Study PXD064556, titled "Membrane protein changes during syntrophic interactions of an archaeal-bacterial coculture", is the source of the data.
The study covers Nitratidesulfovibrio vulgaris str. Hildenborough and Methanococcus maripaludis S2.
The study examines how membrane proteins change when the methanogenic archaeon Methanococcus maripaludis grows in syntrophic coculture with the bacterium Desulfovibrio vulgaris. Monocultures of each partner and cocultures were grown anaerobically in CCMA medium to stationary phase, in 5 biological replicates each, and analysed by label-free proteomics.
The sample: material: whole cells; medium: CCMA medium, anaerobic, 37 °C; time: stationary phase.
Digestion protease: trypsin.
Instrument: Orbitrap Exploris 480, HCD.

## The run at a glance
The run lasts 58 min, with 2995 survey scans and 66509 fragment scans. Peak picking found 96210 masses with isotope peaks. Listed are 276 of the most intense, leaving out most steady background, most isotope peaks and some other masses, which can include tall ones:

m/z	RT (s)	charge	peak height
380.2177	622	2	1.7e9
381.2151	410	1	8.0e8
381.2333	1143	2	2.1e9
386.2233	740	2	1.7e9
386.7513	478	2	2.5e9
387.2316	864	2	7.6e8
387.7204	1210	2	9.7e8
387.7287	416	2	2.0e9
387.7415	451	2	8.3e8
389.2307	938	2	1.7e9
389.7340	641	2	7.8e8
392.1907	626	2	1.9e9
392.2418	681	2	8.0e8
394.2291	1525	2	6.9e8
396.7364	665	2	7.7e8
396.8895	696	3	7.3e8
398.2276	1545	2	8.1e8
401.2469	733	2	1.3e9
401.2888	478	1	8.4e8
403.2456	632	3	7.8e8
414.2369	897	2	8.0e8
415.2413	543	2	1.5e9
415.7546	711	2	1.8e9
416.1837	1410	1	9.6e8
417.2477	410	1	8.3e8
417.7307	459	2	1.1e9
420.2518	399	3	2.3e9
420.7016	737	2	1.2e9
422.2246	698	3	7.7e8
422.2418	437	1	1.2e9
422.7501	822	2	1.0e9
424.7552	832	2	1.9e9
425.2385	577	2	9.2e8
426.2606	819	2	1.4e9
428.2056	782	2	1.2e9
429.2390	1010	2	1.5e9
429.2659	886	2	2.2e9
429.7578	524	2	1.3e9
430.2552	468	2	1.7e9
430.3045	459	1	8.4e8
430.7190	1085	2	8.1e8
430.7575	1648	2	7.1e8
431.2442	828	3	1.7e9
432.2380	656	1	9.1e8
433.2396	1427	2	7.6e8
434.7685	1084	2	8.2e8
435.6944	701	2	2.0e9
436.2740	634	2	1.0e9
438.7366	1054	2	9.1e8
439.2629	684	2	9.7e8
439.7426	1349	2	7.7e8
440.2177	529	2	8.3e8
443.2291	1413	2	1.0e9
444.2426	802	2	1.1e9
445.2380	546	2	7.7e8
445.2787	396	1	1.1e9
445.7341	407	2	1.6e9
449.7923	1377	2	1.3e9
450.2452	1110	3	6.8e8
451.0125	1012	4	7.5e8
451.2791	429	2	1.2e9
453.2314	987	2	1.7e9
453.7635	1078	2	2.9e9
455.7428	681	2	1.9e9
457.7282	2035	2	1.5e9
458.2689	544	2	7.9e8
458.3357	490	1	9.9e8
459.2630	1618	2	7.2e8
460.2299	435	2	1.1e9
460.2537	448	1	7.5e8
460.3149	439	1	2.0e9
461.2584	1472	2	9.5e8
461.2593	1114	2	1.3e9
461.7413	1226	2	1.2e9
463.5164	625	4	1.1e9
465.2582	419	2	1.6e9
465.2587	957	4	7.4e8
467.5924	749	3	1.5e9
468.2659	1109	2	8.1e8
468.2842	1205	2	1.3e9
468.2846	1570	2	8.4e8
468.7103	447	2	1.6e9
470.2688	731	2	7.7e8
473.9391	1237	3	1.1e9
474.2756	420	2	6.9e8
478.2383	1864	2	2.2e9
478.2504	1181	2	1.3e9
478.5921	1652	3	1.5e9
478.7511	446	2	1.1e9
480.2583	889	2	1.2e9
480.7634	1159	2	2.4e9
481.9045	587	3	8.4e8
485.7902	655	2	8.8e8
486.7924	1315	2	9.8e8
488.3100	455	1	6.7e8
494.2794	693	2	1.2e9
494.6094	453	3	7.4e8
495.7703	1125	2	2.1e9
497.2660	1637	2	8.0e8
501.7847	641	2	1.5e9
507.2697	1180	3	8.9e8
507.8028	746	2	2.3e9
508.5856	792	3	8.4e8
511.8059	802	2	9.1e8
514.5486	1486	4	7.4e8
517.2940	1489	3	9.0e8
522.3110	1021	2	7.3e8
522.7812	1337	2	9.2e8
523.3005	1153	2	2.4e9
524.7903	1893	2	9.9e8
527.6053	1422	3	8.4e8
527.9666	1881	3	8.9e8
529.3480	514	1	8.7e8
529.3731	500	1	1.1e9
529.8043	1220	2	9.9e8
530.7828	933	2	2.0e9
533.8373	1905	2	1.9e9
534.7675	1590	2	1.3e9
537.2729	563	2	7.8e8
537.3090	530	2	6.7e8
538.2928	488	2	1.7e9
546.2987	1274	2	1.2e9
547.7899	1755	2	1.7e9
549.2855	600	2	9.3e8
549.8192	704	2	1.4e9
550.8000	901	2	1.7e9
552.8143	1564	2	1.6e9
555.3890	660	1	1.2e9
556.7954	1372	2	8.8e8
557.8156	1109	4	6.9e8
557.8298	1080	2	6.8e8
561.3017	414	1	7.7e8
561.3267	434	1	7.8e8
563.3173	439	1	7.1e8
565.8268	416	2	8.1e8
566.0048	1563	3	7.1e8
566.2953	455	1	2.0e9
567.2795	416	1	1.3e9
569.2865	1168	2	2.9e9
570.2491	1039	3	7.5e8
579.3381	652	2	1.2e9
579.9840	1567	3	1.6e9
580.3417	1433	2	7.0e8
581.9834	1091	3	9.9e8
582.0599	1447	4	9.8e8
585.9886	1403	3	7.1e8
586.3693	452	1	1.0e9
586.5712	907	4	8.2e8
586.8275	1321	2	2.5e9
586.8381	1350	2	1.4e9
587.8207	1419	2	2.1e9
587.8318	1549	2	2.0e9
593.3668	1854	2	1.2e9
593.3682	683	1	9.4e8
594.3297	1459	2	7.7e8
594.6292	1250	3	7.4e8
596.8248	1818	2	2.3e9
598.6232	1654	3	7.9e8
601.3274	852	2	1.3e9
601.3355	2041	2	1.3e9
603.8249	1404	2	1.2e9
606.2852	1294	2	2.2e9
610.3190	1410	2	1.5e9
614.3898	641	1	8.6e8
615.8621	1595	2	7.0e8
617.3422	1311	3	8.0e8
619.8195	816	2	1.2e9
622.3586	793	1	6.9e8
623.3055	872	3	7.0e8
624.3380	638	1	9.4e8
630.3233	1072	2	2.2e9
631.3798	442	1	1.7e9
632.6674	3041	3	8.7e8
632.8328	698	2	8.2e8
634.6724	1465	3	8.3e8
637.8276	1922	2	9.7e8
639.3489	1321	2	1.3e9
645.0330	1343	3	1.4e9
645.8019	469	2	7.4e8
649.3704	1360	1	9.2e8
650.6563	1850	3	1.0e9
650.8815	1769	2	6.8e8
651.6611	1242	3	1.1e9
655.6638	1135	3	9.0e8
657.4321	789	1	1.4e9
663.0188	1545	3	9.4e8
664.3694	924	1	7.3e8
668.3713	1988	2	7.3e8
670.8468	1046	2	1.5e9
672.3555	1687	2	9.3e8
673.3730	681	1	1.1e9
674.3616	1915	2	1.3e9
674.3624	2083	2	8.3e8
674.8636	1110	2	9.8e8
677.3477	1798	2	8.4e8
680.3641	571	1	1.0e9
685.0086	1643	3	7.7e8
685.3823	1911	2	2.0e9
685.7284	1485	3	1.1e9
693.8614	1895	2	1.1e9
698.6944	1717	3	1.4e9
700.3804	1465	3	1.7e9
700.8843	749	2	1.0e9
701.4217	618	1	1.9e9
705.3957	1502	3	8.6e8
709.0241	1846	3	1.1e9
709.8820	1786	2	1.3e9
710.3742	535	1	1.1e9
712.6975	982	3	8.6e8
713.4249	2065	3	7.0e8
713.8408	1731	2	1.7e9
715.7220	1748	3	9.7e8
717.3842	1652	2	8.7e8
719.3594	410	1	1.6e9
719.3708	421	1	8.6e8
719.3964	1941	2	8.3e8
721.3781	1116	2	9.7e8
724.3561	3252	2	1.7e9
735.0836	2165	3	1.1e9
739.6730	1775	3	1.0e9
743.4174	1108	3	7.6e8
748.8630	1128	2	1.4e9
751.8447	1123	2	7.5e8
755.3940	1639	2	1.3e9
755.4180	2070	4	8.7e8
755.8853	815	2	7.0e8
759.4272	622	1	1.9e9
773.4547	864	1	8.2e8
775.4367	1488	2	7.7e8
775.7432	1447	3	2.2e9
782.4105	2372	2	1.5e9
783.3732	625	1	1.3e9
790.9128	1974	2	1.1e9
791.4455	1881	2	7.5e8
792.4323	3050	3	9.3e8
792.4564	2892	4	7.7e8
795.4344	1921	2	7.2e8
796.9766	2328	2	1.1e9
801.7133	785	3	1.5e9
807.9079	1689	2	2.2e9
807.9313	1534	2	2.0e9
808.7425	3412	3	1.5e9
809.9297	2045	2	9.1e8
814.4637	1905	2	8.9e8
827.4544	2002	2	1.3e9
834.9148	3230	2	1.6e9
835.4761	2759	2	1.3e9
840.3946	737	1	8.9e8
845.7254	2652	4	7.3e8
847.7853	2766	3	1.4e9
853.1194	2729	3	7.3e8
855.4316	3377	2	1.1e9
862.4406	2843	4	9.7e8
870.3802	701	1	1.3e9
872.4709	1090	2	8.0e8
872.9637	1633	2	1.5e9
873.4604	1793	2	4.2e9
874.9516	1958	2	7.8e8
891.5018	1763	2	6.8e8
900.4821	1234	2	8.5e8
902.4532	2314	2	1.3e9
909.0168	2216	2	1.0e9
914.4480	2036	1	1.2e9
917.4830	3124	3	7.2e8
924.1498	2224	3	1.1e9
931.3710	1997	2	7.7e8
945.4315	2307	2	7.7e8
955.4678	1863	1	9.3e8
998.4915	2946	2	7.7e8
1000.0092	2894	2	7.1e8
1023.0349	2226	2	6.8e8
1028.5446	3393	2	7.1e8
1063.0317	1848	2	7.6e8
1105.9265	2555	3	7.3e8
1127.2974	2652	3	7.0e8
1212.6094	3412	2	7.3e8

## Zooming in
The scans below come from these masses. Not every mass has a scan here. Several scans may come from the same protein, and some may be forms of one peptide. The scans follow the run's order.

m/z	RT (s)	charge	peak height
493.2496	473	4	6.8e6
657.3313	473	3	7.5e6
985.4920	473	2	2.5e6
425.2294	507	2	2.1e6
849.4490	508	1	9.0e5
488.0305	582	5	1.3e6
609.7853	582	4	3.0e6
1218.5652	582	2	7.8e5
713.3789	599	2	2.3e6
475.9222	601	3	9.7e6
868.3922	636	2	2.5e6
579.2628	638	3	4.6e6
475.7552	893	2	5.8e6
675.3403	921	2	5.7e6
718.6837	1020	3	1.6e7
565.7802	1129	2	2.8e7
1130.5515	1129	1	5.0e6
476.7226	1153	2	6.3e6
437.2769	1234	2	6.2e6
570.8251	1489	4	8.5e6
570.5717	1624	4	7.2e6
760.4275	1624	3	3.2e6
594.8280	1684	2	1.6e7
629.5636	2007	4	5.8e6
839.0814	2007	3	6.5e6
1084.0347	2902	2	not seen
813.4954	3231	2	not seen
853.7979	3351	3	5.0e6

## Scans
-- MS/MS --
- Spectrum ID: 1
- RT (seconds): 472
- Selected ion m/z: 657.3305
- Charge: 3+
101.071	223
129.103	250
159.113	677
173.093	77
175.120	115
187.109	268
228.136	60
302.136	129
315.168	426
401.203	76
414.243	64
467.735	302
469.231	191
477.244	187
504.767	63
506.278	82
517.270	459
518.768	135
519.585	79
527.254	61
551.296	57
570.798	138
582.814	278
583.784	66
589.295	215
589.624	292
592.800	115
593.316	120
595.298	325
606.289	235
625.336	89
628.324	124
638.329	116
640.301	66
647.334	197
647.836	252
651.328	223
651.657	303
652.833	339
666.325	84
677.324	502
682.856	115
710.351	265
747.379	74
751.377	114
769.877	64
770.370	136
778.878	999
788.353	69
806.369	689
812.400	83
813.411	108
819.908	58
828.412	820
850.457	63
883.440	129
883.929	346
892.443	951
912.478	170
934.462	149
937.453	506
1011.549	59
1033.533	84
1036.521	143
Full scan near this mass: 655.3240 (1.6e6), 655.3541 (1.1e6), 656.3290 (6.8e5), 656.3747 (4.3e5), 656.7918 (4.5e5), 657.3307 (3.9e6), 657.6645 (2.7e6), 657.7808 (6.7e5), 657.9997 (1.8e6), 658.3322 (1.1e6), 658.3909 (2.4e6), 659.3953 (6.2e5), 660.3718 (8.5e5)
Explained peaks:
175.12: y1 +R
477.24: y4 +TNS
606.29: y5 +E
677.32: y6 +A
806.37: y7 +E
934.46: y8 +K
467.74: y8²⁺
1033.53: y9 +V
517.27: y9²⁺
652.83: y11²⁺ +RD
710.35: y12²⁺ +D
778.88: y13²⁺ +H
828.41: y14²⁺ +V
892.44: y15²⁺ +Q
595.30: y15³⁺
628.32: y16³⁺ +V
187.11: b2 +SV
315.17: b3 +Q
551.30: b5 +VH
666.33: b6 +D
937.45: b8 +RD
469.23: b8²⁺
1036.52: b9 +V
518.77: b9²⁺
582.81: b10²⁺ +K
647.33: b11²⁺ +E
682.86: b12²⁺ +A
747.38: b13²⁺ +E
788.35: y7-H2O
769.88: y13-H2O²⁺
770.37: y13-NH3²⁺
883.44: y15-H2O²⁺
883.93: y15-NH3²⁺
638.33: b11-H2O²⁺
159.11: a2
651.33: parent-H2O³⁺
651.66: parent-NH3³⁺
228.14: VQ internal
302.14: AET internal
101.07: immonium Q
647.84: b11²⁺+i
Candidate: SVQVHDRDVKEAETNSR (99%)
From: Elongation factor Tu, domain 2 (MMP0738, Q6LZ91, Methanococcus maripaludis)

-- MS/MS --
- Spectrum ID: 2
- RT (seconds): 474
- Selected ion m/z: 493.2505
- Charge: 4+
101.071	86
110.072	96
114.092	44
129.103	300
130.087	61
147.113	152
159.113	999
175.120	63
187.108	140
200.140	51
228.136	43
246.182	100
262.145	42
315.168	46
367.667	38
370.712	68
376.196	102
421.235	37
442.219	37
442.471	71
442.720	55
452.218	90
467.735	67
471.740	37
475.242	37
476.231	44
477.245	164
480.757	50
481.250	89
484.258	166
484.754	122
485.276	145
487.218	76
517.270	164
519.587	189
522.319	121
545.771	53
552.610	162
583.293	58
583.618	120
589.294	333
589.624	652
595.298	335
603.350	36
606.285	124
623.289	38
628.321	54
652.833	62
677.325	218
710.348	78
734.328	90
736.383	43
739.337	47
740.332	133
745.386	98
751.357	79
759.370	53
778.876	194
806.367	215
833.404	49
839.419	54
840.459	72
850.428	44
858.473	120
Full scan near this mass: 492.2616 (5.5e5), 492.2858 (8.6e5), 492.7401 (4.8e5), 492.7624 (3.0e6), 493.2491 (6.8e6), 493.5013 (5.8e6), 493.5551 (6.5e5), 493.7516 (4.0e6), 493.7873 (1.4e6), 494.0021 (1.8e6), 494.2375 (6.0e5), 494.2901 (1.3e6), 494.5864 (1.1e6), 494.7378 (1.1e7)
Same neutral mass as scan 1, at another charge and at about the same time. Shared peaks include that scan's y7, y8²⁺, y9²⁺, y11²⁺, y12²⁺, y13²⁺, y15³⁺ and y16³⁺.
Explained peaks:
175.12: y1 +R
376.20: y3 +NS
477.25: y4 +T
606.29: y5 +E
677.33: y6 +A
806.37: y7 +E
467.74: y8²⁺ +K
517.27: y9²⁺ +V
652.83: y11²⁺ +RD
710.35: y12²⁺ +D
778.88: y13²⁺ +H
519.59: y13³⁺
552.61: y14³⁺ +V
595.30: y15³⁺ +Q
628.32: y16³⁺ +V
187.11: b2 +SV
315.17: b3 +Q
159.11: a2
200.14: VQ-CO internal
228.14: VQ internal
101.07: immonium Q
110.07: immonium H
Candidate: SVQVHDRDVKEAETNSR (99%)
From: Elongation factor Tu, domain 2 (MMP0738, Q6LZ91, Methanococcus maripaludis)

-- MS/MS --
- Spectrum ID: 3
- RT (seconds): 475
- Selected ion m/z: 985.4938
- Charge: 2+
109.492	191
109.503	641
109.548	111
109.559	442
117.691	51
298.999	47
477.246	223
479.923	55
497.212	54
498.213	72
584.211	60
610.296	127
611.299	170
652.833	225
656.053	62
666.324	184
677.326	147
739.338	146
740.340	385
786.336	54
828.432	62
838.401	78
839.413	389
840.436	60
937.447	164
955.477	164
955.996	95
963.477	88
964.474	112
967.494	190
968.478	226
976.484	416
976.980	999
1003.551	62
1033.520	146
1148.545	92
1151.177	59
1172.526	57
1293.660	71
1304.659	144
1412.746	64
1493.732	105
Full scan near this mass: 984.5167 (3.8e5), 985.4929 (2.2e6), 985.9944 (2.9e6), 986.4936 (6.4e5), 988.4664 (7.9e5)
The same neutral mass as scan 2, in a different charge state and at about the same time. The peaks in common include scan 2's y4, y6 and y11²⁺.
Explained peaks:
477.25: y4
677.33: y6 +AE
1033.52: y9 +VKE
1148.55: y10 +D
1304.66: y11 +R
652.83: y11²⁺
666.32: b6
937.45: b8 +RD
1293.66: b11 +VKE
1493.73: b13 +AE
976.48: parent-H2O²⁺
976.98: parent-NH3²⁺
Candidate: SVQVHDRDVKEAETNSR (90%)
From: Elongation factor Tu, domain 2 (MMP0738, Q6LZ91, Methanococcus maripaludis)

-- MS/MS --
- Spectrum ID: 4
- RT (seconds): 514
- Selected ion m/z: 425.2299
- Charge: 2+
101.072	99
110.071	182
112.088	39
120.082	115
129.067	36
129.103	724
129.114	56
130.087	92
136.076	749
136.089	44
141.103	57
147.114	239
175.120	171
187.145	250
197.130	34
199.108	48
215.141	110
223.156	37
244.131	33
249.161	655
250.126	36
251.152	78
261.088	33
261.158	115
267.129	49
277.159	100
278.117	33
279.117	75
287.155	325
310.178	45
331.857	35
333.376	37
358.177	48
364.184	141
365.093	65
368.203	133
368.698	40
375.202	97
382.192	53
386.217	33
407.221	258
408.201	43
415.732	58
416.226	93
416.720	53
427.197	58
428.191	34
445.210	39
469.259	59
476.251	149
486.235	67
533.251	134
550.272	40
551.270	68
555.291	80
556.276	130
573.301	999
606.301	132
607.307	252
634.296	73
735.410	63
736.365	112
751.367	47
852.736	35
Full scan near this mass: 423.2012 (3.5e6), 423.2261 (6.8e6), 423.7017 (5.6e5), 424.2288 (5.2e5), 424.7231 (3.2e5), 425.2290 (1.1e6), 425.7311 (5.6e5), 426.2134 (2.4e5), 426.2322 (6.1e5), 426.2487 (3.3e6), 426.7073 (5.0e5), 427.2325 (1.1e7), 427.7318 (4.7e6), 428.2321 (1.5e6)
Explained peaks:
147.11: y1 +K
261.16: y2 +N
375.20: y3 +N
476.25: y4 +T
573.30: y5 +P
287.16: y5²⁺
736.37: y6 +Y
277.16: b2 +IY
129.10: y1-H2O
130.09: y1-NH3
244.13: y2-NH3
358.18: y3-NH3
555.29: y5-H2O
556.28: y5-NH3
249.16: a2
416.23: parent-H2O²⁺
416.72: parent-NH3²⁺
199.11: PT internal
427.20: PTNN internal
136.08: immonium Y
Candidate: IYPTNNK (99%)
From: Elongation factor Tu, domain 2 (MMP0738, Q6LZ91, Methanococcus maripaludis)

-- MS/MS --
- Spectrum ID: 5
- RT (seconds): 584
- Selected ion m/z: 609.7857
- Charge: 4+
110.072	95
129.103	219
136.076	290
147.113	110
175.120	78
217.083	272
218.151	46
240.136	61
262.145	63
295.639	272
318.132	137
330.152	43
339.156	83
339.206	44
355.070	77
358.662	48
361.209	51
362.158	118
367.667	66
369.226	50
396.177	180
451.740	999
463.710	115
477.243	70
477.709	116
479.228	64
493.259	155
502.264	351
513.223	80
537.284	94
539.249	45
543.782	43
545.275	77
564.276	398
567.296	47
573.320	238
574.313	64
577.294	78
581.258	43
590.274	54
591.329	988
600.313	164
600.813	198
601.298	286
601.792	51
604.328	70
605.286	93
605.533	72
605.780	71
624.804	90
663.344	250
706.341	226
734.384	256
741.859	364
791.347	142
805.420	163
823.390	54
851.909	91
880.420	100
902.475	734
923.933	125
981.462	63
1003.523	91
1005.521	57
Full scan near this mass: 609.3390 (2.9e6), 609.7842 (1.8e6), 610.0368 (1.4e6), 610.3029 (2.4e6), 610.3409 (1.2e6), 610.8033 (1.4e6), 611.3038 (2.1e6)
Explained peaks:
147.11: y1 +K
361.21: y3 +VD
604.33: y5 +KD
1005.52: y9
567.30: y10²⁺ +Q
624.80: y11²⁺ +D
706.34: y12²⁺ +Y
741.86: y13²⁺ +A
823.39: y14²⁺ +Y
851.91: y15²⁺ +G
880.42: y16²⁺ +G
923.93: y17²⁺ +S
362.16: b3 +HSH
590.27: b5 +LD
295.64: b5²⁺
339.16: b6²⁺ +S
367.67: b7²⁺ +G
791.35: b8 +G
396.18: b8²⁺
477.71: b9²⁺ +Y
513.22: b10²⁺ +A
129.10: y1-H2O
330.15: b6-H2O²⁺
358.66: b7-H2O²⁺
605.29: parent-H2O⁴⁺
605.53: parent-NH3⁴⁺
110.07: immonium H
136.08: immonium Y
605.78: parent-NH3⁴⁺+i
Candidate: HSHLDSGGYAYDQSAKDKDVDK (99%)
From: Aldehyde:ferredoxin oxidoreductase, tungsten-containing, putative (DVU_0687, Q72E91, Nitratidesulfovibrio vulgaris)

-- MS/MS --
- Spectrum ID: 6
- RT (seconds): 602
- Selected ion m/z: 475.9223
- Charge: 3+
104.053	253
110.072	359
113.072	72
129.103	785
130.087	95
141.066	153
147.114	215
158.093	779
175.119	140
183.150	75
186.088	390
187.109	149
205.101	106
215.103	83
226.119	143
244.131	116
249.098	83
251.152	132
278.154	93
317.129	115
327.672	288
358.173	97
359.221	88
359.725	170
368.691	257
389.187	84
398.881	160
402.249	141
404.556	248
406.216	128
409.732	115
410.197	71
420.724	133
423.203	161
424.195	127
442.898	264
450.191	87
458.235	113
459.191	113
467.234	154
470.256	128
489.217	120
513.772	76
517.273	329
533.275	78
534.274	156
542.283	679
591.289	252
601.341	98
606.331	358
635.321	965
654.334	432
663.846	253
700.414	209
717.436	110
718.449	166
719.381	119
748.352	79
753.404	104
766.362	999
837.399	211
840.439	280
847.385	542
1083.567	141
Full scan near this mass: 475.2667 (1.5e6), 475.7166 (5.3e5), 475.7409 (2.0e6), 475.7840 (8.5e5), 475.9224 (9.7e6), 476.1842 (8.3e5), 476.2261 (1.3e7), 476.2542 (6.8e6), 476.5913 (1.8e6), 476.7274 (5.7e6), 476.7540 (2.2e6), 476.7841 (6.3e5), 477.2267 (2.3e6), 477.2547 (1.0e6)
Explained peaks:
175.12: y1 +R
402.25: y3 +NL
517.27: y4 +D
654.33: y5 +H
327.67: y5²⁺
753.40: y6 +V
840.44: y7 +S
420.72: y7²⁺
470.26: y8²⁺ +V
513.77: y9²⁺ +S
1083.57: y10 +G
542.28: y10²⁺
606.33: y11²⁺ +K
404.56: y11³⁺
663.85: y12²⁺ +D
442.90: y12³⁺
215.10: b2 +VD
244.13: b5²⁺ +KGS
158.09: y1-NH3
368.69: y6-NH3²⁺
533.28: y10-H2O²⁺
187.11: a2
110.07: immonium H
Candidate: VDKGSVSVHDNLR (99%)
From: Elongation factor Tu, domain 2 (MMP0738, Q6LZ91, Methanococcus maripaludis)
Looks chimeric with: NAMTQQMK, 2+, precursor 476.23. Ions: y1 147.11, b2 186.09, y2 278.15, b3 317.13, y3 406.22, y4 534.27, y5 635.32, y6 766.36, y7 837.40

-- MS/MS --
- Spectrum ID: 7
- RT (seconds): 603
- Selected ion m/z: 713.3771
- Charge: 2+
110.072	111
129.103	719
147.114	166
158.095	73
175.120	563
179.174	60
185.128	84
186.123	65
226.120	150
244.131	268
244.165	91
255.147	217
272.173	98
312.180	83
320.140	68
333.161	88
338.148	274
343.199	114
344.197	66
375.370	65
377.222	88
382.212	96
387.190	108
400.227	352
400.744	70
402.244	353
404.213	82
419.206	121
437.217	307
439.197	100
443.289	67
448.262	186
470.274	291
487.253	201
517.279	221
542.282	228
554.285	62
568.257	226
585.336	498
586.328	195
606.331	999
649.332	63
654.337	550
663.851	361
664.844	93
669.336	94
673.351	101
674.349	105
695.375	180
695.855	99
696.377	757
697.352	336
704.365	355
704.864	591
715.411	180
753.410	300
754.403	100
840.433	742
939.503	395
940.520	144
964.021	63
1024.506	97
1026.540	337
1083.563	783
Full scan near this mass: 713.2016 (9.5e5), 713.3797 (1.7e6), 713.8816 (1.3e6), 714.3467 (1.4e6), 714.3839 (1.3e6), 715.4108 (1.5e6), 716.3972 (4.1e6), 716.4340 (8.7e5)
The same neutral mass as scan 6, at another charge and at about the same time. Recurring here: that scan's y4, y5, y6, y7, y10, y10²⁺, y11²⁺ and y12²⁺.
Explained peaks:
175.12: y1 +R
402.24: y3 +NL
517.28: y4 +D
654.34: y5 +H
753.41: y6 +V
840.43: y7 +S
939.50: y8 +V
1026.54: y9 +S
1083.56: y10 +G
542.28: y10²⁺
606.33: y11²⁺ +K
663.85: y12²⁺ +D
343.20: b3 +VDK
400.23: b4 +G
487.25: b5 +S
586.33: b6 +V
673.35: b7 +S
1024.51: b10 +VHD
158.10: y1-NH3
382.21: b4-H2O
754.40: b8-H2O
704.37: parent-H2O²⁺
704.86: parent-NH3²⁺
186.12: KG internal
244.13: DK internal
439.20: SVHD internal
110.07: immonium H
Candidate: VDKGSVSVHDNLR (99%)
From: Elongation factor Tu, domain 2 (MMP0738, Q6LZ91, Methanococcus maripaludis)

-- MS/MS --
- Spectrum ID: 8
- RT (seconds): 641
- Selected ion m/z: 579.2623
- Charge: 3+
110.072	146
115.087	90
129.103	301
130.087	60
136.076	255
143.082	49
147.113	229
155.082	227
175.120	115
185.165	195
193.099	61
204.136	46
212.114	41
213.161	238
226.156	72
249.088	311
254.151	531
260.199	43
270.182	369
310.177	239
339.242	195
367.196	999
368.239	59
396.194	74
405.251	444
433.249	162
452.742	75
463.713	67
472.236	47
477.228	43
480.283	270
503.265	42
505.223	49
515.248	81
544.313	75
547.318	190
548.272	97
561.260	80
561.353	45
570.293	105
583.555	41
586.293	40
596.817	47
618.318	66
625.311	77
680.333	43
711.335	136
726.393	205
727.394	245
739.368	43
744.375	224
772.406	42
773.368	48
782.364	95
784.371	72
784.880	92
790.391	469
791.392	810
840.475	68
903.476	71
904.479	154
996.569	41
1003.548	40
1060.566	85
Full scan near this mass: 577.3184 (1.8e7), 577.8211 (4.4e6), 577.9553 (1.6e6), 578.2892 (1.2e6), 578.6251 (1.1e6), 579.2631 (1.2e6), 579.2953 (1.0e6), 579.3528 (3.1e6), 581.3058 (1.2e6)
Explained peaks:
147.11: y1 +K
433.25: y4 +QSA
548.27: y5 +D
711.34: y6 +Y
782.36: y7 +A
129.10: y1-H2O
130.09: y1-NH3
110.07: immonium H
136.08: immonium Y
Candidate: HSHLDSGGYAYDQSAK (90%)
From: Aldehyde:ferredoxin oxidoreductase, tungsten-containing, putative (DVU_0687, Q72E91, Nitratidesulfovibrio vulgaris)

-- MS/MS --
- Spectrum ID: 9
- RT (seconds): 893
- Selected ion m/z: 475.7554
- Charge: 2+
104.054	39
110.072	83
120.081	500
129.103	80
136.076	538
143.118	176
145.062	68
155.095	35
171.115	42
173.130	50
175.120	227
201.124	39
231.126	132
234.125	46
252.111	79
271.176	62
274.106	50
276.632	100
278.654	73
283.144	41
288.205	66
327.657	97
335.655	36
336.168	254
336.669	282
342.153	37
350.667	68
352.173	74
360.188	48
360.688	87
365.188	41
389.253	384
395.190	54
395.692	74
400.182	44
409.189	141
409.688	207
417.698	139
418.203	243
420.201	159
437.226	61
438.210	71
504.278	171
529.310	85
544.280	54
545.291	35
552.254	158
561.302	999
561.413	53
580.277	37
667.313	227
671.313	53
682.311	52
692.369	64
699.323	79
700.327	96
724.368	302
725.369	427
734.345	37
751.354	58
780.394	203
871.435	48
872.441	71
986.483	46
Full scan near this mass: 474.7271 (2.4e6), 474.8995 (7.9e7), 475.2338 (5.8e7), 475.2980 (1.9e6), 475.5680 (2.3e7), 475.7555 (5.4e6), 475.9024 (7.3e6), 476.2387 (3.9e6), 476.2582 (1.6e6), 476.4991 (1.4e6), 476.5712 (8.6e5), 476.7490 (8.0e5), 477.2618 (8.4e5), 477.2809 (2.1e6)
Explained peaks:
365.19: y3 +SMK
580.28: y5 +NT
667.31: y6 +S
780.39: y7 +I
171.12: b2 +GI
129.10: y1-H2O
143.12: a2
104.05: immonium M
Candidate: GIISNTSMK (60%)
From: Elongation factor Tu, domain 2 (MMP0738, Q6LZ91, Methanococcus maripaludis), if the peptide is right
Looks chimeric with: DGKHNFYGDTLR, 3+, precursor 474.90. Ions: y1 175.12, y2 288.21, y3 389.25, b4 438.21, y4 504.28, b5 552.25, y5 561.30, b6 699.32, y6 724.37, y7 871.44

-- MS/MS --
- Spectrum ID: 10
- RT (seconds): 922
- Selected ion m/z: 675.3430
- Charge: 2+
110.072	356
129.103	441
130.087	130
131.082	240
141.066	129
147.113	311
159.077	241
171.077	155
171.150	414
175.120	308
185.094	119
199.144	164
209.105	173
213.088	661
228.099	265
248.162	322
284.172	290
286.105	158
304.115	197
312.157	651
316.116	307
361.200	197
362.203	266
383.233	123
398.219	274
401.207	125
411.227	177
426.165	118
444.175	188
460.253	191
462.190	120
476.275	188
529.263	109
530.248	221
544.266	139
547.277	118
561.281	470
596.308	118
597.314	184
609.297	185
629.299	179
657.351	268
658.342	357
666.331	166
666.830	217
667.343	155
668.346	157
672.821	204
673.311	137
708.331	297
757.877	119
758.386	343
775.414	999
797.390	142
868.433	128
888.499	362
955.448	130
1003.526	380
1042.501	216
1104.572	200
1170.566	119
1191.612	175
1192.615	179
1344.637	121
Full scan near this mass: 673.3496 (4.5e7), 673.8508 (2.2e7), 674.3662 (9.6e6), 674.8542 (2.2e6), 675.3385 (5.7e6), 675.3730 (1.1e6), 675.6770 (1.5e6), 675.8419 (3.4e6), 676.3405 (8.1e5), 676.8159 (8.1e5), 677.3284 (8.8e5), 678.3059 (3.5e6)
Explained peaks:
147.11: y1 +K
284.17: y2 +H
398.22: y3 +N
561.28: y4 +Y
775.41: y6 +TL
888.50: y7 +I
1003.53: y8 +D
1104.57: y9 +T
1191.61: y10 +S
596.31: y10²⁺
159.08: b2 +GT
462.19: b5 +STD
129.10: y1-H2O
130.09: y1-NH3
758.39: y6-NH3
141.07: b2-H2O
228.10: b3-H2O
444.18: b5-H2O
131.08: a2
666.33: parent-H2O²⁺
666.83: parent-NH3²⁺
286.11: STD-H2O internal
304.12: STD internal
110.07: immonium H
1192.62: y10+i
Candidate: GTSTDITLYNHK (99%)
From: Elongation factor Tu, domain 2 (MMP0738, Q6LZ91, Methanococcus maripaludis)

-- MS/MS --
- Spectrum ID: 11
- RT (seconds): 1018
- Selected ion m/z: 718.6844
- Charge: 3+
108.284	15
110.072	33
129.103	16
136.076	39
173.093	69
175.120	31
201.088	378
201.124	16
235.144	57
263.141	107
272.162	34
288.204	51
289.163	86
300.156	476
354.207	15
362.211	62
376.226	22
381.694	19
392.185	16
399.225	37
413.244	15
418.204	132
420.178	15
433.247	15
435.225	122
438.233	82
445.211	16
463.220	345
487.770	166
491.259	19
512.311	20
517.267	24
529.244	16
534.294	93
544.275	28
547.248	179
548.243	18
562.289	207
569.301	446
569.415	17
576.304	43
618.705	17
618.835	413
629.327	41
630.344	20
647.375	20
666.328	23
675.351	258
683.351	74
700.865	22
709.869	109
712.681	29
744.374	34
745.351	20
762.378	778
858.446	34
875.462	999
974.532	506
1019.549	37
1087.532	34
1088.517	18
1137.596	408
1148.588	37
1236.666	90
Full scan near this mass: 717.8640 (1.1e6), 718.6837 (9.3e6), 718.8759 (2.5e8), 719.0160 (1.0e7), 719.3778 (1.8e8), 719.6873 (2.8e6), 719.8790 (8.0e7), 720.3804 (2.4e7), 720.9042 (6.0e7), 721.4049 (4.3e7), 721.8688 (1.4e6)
Explained peaks: none made
Candidate: no confident match
A peptide near this m/z would explain some peaks: AEVYVLSKEEGGR, 2+, precursor 718.88. Ions: y1 175.12, b2 201.09, y3 289.16, b3 300.16, y4 418.20, b4 463.22, y5 547.25, b5 562.29, y7 762.38, y8 875.46, y9 974.53, y10 1137.60, b10 1148.59, y11 1236.67

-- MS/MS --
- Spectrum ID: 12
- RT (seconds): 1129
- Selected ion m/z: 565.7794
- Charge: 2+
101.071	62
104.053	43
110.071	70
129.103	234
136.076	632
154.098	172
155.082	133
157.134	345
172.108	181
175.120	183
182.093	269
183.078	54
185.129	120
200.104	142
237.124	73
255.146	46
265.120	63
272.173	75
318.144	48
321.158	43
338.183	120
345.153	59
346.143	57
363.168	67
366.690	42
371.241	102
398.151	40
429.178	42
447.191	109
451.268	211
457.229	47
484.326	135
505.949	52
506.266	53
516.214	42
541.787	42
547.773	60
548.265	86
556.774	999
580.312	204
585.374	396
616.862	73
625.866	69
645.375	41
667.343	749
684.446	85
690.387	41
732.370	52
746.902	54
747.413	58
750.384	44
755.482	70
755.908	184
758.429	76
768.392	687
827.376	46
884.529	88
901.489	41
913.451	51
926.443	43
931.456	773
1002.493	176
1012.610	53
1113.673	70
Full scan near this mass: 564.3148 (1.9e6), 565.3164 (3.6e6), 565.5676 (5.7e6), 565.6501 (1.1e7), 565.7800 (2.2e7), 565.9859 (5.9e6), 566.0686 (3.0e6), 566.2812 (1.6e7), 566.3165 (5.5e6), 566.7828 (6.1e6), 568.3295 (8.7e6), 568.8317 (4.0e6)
Explained peaks:
175.12: y1 +R
338.18: y2 +Y
451.27: y3 +L
580.31: y4 +E
667.34: y5 +S
768.39: y6 +T
931.46: y7 +Y
1002.49: y8 +A
200.10: b2 +QA
363.17: b3 +Y
321.16: y2-NH3
750.38: y6-H2O
913.45: y7-H2O
457.23: y7-H2O²⁺
182.09: b2-H2O
183.08: b2-NH3
345.15: b3-H2O
346.14: b3-NH3
447.19: b4-NH3
101.07: a1
172.11: a2
556.77: parent-H2O²⁺
237.12: YT-CO internal
265.12: YT internal
136.08: immonium Y
Candidate: QAYTSELYR (99%)
From: Aldehyde:ferredoxin oxidoreductase, tungsten-containing, putative (DVU_0687, Q72E91, Nitratidesulfovibrio vulgaris)

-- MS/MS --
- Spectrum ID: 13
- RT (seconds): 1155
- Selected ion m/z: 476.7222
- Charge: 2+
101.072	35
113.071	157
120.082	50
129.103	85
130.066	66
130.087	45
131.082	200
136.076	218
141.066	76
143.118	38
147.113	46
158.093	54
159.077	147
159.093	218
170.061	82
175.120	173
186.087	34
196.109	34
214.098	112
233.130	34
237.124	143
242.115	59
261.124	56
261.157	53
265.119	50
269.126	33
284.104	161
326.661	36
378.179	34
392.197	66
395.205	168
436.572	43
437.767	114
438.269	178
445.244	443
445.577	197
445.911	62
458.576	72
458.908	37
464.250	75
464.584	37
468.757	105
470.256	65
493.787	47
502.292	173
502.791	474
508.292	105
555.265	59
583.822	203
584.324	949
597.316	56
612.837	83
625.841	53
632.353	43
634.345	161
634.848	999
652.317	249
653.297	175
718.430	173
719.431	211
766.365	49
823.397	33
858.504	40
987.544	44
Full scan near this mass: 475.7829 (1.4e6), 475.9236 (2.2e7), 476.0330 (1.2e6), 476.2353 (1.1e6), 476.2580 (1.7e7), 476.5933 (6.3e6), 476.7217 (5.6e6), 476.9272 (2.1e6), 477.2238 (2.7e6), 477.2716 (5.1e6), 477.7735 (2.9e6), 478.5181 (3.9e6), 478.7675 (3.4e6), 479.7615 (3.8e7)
Explained peaks:
147.11: y1 +K
261.16: y2 +N
392.20: y3 +M
555.27: y4 +Y
652.32: y5 +P
326.66: y5²⁺
766.37: y6 +N
129.10: y1-H2O
130.09: y1-NH3
284.10: b2-NH3
136.08: immonium Y
159.09: immonium W
Candidate: WNPYMNK (90%)
From: Elongation factor Tu, domain 2 (MMP0738, Q6LZ91, Methanococcus maripaludis)

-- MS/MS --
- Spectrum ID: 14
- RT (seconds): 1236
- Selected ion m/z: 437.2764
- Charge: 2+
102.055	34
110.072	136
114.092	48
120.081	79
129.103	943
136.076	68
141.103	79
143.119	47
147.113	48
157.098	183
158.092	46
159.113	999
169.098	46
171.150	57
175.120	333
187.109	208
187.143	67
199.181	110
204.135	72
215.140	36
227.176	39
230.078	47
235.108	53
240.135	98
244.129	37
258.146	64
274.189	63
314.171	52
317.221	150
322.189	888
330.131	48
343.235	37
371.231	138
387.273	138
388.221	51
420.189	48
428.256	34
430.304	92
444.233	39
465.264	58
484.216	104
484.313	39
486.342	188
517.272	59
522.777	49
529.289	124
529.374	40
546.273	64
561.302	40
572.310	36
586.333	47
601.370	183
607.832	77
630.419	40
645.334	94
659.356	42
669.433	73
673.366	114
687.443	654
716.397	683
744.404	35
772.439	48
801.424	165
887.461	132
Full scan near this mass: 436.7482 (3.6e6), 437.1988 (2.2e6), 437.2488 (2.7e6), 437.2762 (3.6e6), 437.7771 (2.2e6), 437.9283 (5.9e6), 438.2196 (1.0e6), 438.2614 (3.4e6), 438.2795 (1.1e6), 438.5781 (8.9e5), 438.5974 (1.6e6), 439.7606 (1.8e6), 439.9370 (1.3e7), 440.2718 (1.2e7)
Explained peaks:
147.11: y1 +K
204.14: y2 +G
317.22: y3 +L
430.30: y4 +I
529.37: y5 +V
630.42: y6 +T
687.44: y7 +G
187.11: b2 +SV
244.13: b3 +G
129.10: y1-H2O
669.43: y7-H2O
169.10: b2-H2O
159.11: a2
240.14: VGT-H2O internal
258.15: VGT internal
371.23: GTVI internal
Candidate: SVGTVILGK (99%)
From: Elongation factor Tu, domain 2 (MMP0738, Q6LZ91, Methanococcus maripaludis)
Looks chimeric with: GVDDVLVR, 2+, precursor 436.75. Ions: b2 157.10, y1 175.12, y2 274.19, y3 387.27, y4 486.34, y5 601.37, y6 716.40

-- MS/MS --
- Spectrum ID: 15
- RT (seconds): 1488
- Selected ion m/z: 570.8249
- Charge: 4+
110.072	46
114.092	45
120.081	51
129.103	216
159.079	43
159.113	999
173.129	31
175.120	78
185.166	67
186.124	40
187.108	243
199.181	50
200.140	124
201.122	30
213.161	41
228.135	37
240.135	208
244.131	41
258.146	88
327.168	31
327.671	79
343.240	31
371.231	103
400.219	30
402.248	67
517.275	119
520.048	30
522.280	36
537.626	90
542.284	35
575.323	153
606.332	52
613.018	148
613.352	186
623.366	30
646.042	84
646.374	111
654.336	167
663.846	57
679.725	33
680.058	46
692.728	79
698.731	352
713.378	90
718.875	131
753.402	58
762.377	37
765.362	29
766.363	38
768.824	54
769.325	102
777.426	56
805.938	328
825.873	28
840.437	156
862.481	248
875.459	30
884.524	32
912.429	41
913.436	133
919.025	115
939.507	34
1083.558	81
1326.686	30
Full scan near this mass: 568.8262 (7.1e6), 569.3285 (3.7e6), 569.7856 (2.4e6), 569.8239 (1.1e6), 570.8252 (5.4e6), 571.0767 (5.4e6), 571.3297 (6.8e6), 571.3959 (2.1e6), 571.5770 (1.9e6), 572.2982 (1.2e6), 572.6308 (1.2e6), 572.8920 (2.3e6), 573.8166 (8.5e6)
Relative to scan 6, the neutral mass is about 854.53 Da heavier. The peaks in common include that scan's y5, y5²⁺, y6, y7, y10, y10²⁺, y11²⁺ and y12²⁺.
Explained peaks:
175.12: y1 +R
402.25: y3 +NL
517.28: y4 +D
654.34: y5 +H
327.67: y5²⁺
753.40: y6 +V
840.44: y7 +S
939.51: y8 +V
1083.56: y10 +GS
542.28: y10²⁺
606.33: y11²⁺ +K
1326.69: y12 +D
663.85: y12²⁺
713.38: y13²⁺ +V
777.43: y14²⁺ +K
805.94: y15²⁺ +G
537.63: y15³⁺
862.48: y16²⁺ +L
575.32: y16³⁺
919.03: y17²⁺ +I
613.02: y17³⁺
646.04: y18³⁺ +V
679.73: y19³⁺ +T
698.73: y20³⁺ +G
187.11: b2 +SV
244.13: b3 +G
327.17: b4-H2O
159.11: a2
159.08: GT internal
185.17: VI-CO internal
186.12: GK internal
200.14: NL-CO internal
213.16: VI internal
228.14: NL internal
240.14: VGT-H2O internal
258.15: VGT internal
371.23: GTVI internal
400.22: GKVD internal
110.07: immonium H
613.35: y17³⁺+i
646.37: y18³⁺+i
680.06: y19³⁺+i
Candidate: SVGTVILGKVDKGSVSVHDNLR (99%)
From: Elongation factor Tu, domain 2 (MMP0738, Q6LZ91, Methanococcus maripaludis)

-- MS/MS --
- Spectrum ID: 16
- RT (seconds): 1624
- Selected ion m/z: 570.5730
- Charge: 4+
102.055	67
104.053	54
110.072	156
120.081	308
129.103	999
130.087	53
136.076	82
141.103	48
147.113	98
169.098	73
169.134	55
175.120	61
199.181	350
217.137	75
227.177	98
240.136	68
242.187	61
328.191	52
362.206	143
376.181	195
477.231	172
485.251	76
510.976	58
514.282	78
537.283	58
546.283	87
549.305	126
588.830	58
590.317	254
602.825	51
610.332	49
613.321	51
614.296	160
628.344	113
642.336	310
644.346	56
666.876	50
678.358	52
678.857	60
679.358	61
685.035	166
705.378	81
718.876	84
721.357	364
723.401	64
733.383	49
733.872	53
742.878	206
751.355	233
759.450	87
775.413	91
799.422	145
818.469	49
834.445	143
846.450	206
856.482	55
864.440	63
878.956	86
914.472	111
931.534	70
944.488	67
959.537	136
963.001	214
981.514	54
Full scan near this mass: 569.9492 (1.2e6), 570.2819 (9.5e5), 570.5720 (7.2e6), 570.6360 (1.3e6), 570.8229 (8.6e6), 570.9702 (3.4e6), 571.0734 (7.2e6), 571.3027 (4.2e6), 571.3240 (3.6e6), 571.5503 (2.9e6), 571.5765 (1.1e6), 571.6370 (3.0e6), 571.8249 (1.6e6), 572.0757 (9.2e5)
Explained peaks:
147.11: y1 +K
362.21: y4 +GSA
477.23: y5 +D
590.32: y6 +L
721.36: y7 +M
834.45: y8 +I
981.51: y9 +F
705.38: y13²⁺
878.96: y16²⁺ +AFE
914.47: y17²⁺ +A
963.00: y18²⁺ +P
642.34: y18³⁺
685.04: y19³⁺ +K
227.18: b2 +LL
959.54: b17²⁺
129.10: y1-H2O
130.09: y1-NH3
169.13: b3-H2O²⁺
199.18: a2
141.10: PA-CO internal
169.10: PA internal
240.14: PAA internal
242.19: LK internal
644.35: PAAFEK internal
102.06: immonium E
104.05: immonium M
120.08: immonium F
Candidate: LLKPAAFEKGDKFIMLDGSAK (99%)
From: Elongation factor Tu, domain 2 (MMP0738, Q6LZ91, Methanococcus maripaludis)

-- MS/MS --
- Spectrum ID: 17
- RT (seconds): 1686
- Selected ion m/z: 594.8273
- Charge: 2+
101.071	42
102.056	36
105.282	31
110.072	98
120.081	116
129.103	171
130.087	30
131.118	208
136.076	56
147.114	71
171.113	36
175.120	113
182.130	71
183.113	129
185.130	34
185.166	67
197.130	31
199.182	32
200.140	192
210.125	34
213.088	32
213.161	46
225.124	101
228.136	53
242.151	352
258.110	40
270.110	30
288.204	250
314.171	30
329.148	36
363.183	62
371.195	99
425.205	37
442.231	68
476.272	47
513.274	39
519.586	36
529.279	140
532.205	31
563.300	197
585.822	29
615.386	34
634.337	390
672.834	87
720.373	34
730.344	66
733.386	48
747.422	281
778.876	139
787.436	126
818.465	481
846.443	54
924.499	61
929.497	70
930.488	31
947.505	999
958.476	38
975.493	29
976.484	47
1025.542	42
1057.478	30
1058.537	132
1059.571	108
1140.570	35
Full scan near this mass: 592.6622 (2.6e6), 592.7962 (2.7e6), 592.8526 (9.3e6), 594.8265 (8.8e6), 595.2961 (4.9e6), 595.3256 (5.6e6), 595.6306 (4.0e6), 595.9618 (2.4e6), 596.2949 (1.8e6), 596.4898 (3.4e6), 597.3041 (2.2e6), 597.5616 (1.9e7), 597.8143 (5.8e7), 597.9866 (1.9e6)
Explained peaks:
175.12: y1 +R
363.18: y3 +GM
476.27: y4 +L
563.30: y5 +S
634.34: y6 +A
747.42: y7 +L
818.47: y8 +A
947.51: y9 +E
242.15: b2 +LQ
371.20: b3 +E
442.23: b4 +A
929.50: y9-H2O
1058.54: y10-NH3
529.28: y10-H2O²⁺
225.12: b2-NH3
425.21: b4-NH3
585.82: parent-H2O²⁺
171.11: LG internal
185.13: AL internal
258.11: QE internal
314.17: EAL internal
329.15: QEA internal
101.07: immonium Q
102.06: immonium E
Candidate: LQEALASLGMR (99%)
From: Aldehyde:ferredoxin oxidoreductase, tungsten-containing, putative (DVU_0687, Q72E91, Nitratidesulfovibrio vulgaris)
Looks chimeric with: QVPDGFDTHGDIVDLR, 3+, precursor 595.30. Ions: b2 228.14, y2 288.20, y5 615.39, y7 787.44, y8 924.50, y9 1025.54, y10 1140.57

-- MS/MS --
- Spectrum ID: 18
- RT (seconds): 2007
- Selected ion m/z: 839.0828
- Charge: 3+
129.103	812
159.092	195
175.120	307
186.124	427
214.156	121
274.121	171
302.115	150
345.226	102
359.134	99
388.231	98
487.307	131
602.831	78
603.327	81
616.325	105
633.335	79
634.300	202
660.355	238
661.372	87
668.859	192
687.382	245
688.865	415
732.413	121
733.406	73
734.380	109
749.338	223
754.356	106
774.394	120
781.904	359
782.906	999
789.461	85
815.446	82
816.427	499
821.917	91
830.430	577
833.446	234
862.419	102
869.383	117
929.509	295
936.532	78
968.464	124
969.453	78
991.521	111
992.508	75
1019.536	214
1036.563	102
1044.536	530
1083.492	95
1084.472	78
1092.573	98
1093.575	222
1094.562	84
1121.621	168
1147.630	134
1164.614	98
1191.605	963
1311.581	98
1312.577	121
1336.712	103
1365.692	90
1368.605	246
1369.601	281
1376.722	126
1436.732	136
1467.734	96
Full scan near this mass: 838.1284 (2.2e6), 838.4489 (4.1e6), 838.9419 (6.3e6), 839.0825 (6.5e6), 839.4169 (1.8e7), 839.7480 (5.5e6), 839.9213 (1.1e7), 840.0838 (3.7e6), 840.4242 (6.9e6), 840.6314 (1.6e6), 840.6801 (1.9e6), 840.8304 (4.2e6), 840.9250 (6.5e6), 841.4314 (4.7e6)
Explained peaks:
175.12: y1 +R
345.23: y3 +AV
754.36: y6 +YMD
869.38: y7 +D
968.46: y8 +V
1083.49: y9 +D
1311.58: y11 +PM
1368.61: y12 +G
633.34: b5
732.41: b6 +V
833.45: b7 +T
1019.54: b8 +W
1147.63: b9 +K
602.83: b10²⁺ +G
774.39: b13²⁺ +PMD
815.45: b7-H2O
816.43: b7-NH3
159.09: immonium W
603.33: b10²⁺+i
1312.58: y11+i
1369.60: y12+i
Candidate: RFTEVVTWKGPMDVDYMDAVR (99%)
From: Aldehyde:ferredoxin oxidoreductase, tungsten-containing, putative (DVU_0687, Q72E91, Nitratidesulfovibrio vulgaris)
Looks chimeric with: DWGKFDIEAEVVNR, 2+, precursor 839.43. Ions: b2 302.12, b3 359.13, y3 388.23, b5 634.30, y6 687.38, b7 862.42, y8 929.51, y9 1044.54, y10 1191.61, y12 1376.72

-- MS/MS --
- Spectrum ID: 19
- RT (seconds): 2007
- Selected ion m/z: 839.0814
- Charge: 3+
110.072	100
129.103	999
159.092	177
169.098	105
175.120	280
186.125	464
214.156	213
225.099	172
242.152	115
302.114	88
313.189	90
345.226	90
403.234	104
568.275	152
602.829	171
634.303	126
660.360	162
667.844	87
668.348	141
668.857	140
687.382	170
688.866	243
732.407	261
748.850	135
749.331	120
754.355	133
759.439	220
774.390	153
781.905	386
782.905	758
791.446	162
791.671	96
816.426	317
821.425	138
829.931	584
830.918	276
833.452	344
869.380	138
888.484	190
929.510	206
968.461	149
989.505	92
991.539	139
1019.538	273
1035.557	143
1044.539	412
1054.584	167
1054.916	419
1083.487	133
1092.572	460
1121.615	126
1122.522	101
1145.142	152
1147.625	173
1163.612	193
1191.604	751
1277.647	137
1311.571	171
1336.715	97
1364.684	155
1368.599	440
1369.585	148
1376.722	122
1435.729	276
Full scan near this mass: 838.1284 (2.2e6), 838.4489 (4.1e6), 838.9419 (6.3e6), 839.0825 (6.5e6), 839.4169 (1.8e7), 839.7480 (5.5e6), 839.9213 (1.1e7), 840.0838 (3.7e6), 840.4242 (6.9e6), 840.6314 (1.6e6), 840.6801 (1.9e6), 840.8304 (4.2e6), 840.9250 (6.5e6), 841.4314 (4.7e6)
The same precursor as scan 18 and at about the same time. Shared peaks include that scan's y1, y3, y6, y7, y8, y9, y11 and y12.
Explained peaks:
175.12: y1 +R
345.23: y3 +AV
754.36: y6 +YMD
869.38: y7 +D
968.46: y8 +V
1083.49: y9 +D
1311.57: y11 +PM
1368.60: y12 +G
748.85: y13²⁺ +K
732.41: b6
833.45: b7 +T
1019.54: b8 +W
1147.63: b9 +K
602.83: b10²⁺ +G
774.39: b13²⁺ +PMD
816.43: b7-NH3
991.54: a8
159.09: immonium W
Candidate: RFTEVVTWKGPMDVDYMDAVR (99%)
From: Aldehyde:ferredoxin oxidoreductase, tungsten-containing, putative (DVU_0687, Q72E91, Nitratidesulfovibrio vulgaris)
Looks chimeric with: QIASNAGFEGSIVVER, 2+, precursor 838.94. Ions: b2 242.15, b3 313.19, y3 403.23, y7 759.44, y8 888.48, y9 1035.56, y10 1092.57, y11 1163.61, y12 1277.65, y13 1364.68, y14 1435.73

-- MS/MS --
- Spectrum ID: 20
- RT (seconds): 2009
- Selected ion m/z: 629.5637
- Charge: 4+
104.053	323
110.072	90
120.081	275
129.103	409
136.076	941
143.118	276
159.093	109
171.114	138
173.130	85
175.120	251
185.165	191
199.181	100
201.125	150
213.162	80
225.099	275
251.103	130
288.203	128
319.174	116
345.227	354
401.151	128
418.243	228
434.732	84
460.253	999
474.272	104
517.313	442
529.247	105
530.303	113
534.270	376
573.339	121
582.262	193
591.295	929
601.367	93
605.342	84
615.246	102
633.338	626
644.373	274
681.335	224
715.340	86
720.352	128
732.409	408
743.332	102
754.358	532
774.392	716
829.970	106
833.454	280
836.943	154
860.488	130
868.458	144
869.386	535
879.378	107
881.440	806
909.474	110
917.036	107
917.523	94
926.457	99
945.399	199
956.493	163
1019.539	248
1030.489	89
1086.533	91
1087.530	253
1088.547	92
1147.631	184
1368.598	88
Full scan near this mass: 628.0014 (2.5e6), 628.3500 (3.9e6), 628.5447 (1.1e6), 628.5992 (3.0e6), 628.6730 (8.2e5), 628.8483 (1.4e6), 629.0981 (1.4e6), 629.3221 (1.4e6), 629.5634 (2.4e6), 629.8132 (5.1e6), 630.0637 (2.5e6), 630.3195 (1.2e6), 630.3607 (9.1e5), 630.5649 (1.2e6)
Same neutral mass as scan 18, at another charge and at about the same time. Recurring here: that scan's b8, b9, b13²⁺, y1, y3, y6, y7 and y12.
Explained peaks:
175.12: y1 +R
345.23: y3 +AV
460.25: y4 +D
591.30: y5 +M
754.36: y6 +Y
869.39: y7 +D
1368.60: y12
534.27: b4
633.34: b5 +V
732.41: b6 +V
833.45: b7 +T
1019.54: b8 +W
1147.63: b9 +K
774.39: b13²⁺
881.44: b15²⁺ +VD
605.34: a5
143.12: AV-CO internal
171.11: AV internal
173.13: VT-CO internal
201.13: VT internal
401.15: GPMD internal
104.05: immonium M
120.08: immonium F
136.08: immonium Y
159.09: immonium W
Candidate: RFTEVVTWKGPMDVDYMDAVR (99%)
From: Aldehyde:ferredoxin oxidoreductase, tungsten-containing, putative (DVU_0687, Q72E91, Nitratidesulfovibrio vulgaris)
Looks chimeric with: SHSAAGAVIDFAKDKGVDLIVVGSR, 4+, precursor 628.85. Ions: b2 225.10, y3 319.17, y4 418.24, y5 517.31, b7 582.26, b8 681.34

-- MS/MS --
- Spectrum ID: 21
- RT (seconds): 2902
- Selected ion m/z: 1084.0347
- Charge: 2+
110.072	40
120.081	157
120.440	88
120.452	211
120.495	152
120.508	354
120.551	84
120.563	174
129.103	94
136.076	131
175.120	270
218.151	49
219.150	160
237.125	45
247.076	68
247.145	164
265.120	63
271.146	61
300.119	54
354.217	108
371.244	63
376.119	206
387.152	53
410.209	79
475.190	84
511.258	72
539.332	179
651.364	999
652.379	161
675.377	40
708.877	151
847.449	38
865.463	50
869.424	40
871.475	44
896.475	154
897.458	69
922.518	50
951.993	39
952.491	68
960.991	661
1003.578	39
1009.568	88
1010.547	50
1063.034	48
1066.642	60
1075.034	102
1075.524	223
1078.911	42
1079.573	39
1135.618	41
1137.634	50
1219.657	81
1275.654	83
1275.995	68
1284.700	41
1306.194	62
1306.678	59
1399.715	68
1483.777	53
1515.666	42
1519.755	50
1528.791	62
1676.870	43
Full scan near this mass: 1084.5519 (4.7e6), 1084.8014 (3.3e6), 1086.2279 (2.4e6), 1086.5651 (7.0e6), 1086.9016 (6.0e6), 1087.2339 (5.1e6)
Explained peaks: none made
Candidate: unassigned

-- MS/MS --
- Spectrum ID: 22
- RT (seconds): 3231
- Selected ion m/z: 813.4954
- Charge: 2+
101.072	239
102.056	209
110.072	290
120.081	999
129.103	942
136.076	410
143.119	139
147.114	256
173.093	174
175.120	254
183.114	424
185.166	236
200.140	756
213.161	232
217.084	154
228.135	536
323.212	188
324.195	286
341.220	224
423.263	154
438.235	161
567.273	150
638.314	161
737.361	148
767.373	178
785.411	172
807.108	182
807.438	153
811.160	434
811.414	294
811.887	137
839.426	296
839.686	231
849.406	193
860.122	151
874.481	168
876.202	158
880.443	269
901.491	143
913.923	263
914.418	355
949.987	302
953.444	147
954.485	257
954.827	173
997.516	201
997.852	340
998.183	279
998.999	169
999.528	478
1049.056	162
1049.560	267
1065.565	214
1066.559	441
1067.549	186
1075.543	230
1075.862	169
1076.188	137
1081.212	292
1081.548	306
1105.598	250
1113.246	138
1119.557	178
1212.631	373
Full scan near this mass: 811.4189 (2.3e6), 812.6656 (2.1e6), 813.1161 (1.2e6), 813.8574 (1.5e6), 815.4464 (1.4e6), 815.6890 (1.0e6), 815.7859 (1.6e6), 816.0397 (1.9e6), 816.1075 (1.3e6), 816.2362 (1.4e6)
Explained peaks: none made
Candidate: no confident match
A peptide near this m/z would explain some peaks: QVLVVDTLDQIFGKLEAEGYAK, 3+, precursor 812.78. Ions: y1 147.11, b2 228.14, b3 341.22, y4 438.24, y6 638.31, y8 880.44, y10 1065.57, y11 1212.63

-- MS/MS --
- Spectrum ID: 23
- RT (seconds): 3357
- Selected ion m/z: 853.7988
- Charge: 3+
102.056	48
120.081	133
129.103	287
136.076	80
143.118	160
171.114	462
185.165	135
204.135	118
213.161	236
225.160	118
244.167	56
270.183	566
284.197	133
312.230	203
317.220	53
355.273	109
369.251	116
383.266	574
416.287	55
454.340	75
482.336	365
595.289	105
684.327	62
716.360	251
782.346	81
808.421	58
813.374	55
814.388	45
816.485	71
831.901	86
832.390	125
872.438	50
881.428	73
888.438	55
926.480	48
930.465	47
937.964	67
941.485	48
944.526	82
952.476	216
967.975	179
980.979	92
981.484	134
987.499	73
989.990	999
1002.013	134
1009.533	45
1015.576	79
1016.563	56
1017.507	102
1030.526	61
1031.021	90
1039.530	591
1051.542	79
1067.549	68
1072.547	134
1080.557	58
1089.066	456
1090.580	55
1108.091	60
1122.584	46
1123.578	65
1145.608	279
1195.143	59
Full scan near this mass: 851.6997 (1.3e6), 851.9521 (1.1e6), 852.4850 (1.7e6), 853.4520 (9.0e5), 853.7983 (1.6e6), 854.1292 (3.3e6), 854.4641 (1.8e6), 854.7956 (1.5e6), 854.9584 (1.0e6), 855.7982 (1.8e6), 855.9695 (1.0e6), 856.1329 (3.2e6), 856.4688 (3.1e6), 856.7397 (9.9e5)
Explained peaks: none made
Candidate: unknown

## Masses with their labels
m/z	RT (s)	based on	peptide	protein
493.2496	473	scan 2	SVQVHDRDVKEAETNSR	Elongation factor Tu, domain 2 (Q6LZ91)
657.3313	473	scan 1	SVQVHDRDVKEAETNSR	Elongation factor Tu, domain 2 (Q6LZ91)
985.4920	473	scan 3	SVQVHDRDVKEAETNSR	Elongation factor Tu, domain 2 (Q6LZ91)
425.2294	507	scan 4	IYPTNNK	Elongation factor Tu, domain 2 (Q6LZ91)
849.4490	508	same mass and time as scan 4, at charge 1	IYPTNNK	Elongation factor Tu, domain 2 (Q6LZ91)
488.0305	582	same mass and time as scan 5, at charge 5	HSHLDSGGYAYDQSAKDKDVDK	Aldehyde:ferredoxin oxidoreductase, tungsten-containing, putative (Q72E91)
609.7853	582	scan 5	HSHLDSGGYAYDQSAKDKDVDK	Aldehyde:ferredoxin oxidoreductase, tungsten-containing, putative (Q72E91)
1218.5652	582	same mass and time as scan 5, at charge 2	HSHLDSGGYAYDQSAKDKDVDK	Aldehyde:ferredoxin oxidoreductase, tungsten-containing, putative (Q72E91)
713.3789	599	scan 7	VDKGSVSVHDNLR	Elongation factor Tu, domain 2 (Q6LZ91)
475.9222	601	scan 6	VDKGSVSVHDNLR	Elongation factor Tu, domain 2 (Q6LZ91)
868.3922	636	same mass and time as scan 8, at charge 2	HSHLDSGGYAYDQSAK	Aldehyde:ferredoxin oxidoreductase, tungsten-containing, putative (Q72E91)
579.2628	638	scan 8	HSHLDSGGYAYDQSAK	Aldehyde:ferredoxin oxidoreductase, tungsten-containing, putative (Q72E91)
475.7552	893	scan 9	GIISNTSMK (uncertain)	Elongation factor Tu, domain 2 (Q6LZ91), if the peptide is right
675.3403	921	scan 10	GTSTDITLYNHK	Elongation factor Tu, domain 2 (Q6LZ91)
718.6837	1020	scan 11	unassigned	-
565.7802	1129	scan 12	QAYTSELYR	Aldehyde:ferredoxin oxidoreductase, tungsten-containing, putative (Q72E91)
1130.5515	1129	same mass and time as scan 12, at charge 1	QAYTSELYR	Aldehyde:ferredoxin oxidoreductase, tungsten-containing, putative (Q72E91)
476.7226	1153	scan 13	WNPYMNK	Elongation factor Tu, domain 2 (Q6LZ91)
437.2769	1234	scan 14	SVGTVILGK	Elongation factor Tu, domain 2 (Q6LZ91)
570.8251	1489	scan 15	SVGTVILGKVDKGSVSVHDNLR	Elongation factor Tu, domain 2 (Q6LZ91)
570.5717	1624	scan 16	LLKPAAFEKGDKFIMLDGSAK	Elongation factor Tu, domain 2 (Q6LZ91)
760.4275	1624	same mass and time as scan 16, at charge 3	LLKPAAFEKGDKFIMLDGSAK	Elongation factor Tu, domain 2 (Q6LZ91)
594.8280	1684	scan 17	LQEALASLGMR	Aldehyde:ferredoxin oxidoreductase, tungsten-containing, putative (Q72E91)
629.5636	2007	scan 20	RFTEVVTWKGPMDVDYMDAVR	Aldehyde:ferredoxin oxidoreductase, tungsten-containing, putative (Q72E91)
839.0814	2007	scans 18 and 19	RFTEVVTWKGPMDVDYMDAVR	Aldehyde:ferredoxin oxidoreductase, tungsten-containing, putative (Q72E91)
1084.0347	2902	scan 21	unassigned	-
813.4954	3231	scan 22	unassigned	-
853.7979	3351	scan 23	unassigned	-

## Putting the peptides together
- Scans 1, 2, 3, 4, 6, 7, 10, 13, 14, 15 and 16: 8 peptides of Elongation factor Tu, domain 2 (MMP0738, Q6LZ91, Methanococcus maripaludis). These scans cover residues 23-34, 155-183, 188-204, 240-246 and 279-299 of its 309 residues. Scan 9 may belong here too.
- Scans 5, 8, 12, 17, 18, 19 and 20: 5 peptides of Aldehyde:ferredoxin oxidoreductase, tungsten-containing, putative (DVU_0687, Q72E91, Nitratidesulfovibrio vulgaris). These scans cover residues 456-477, 510-520 and 556-585 of its 594 residues.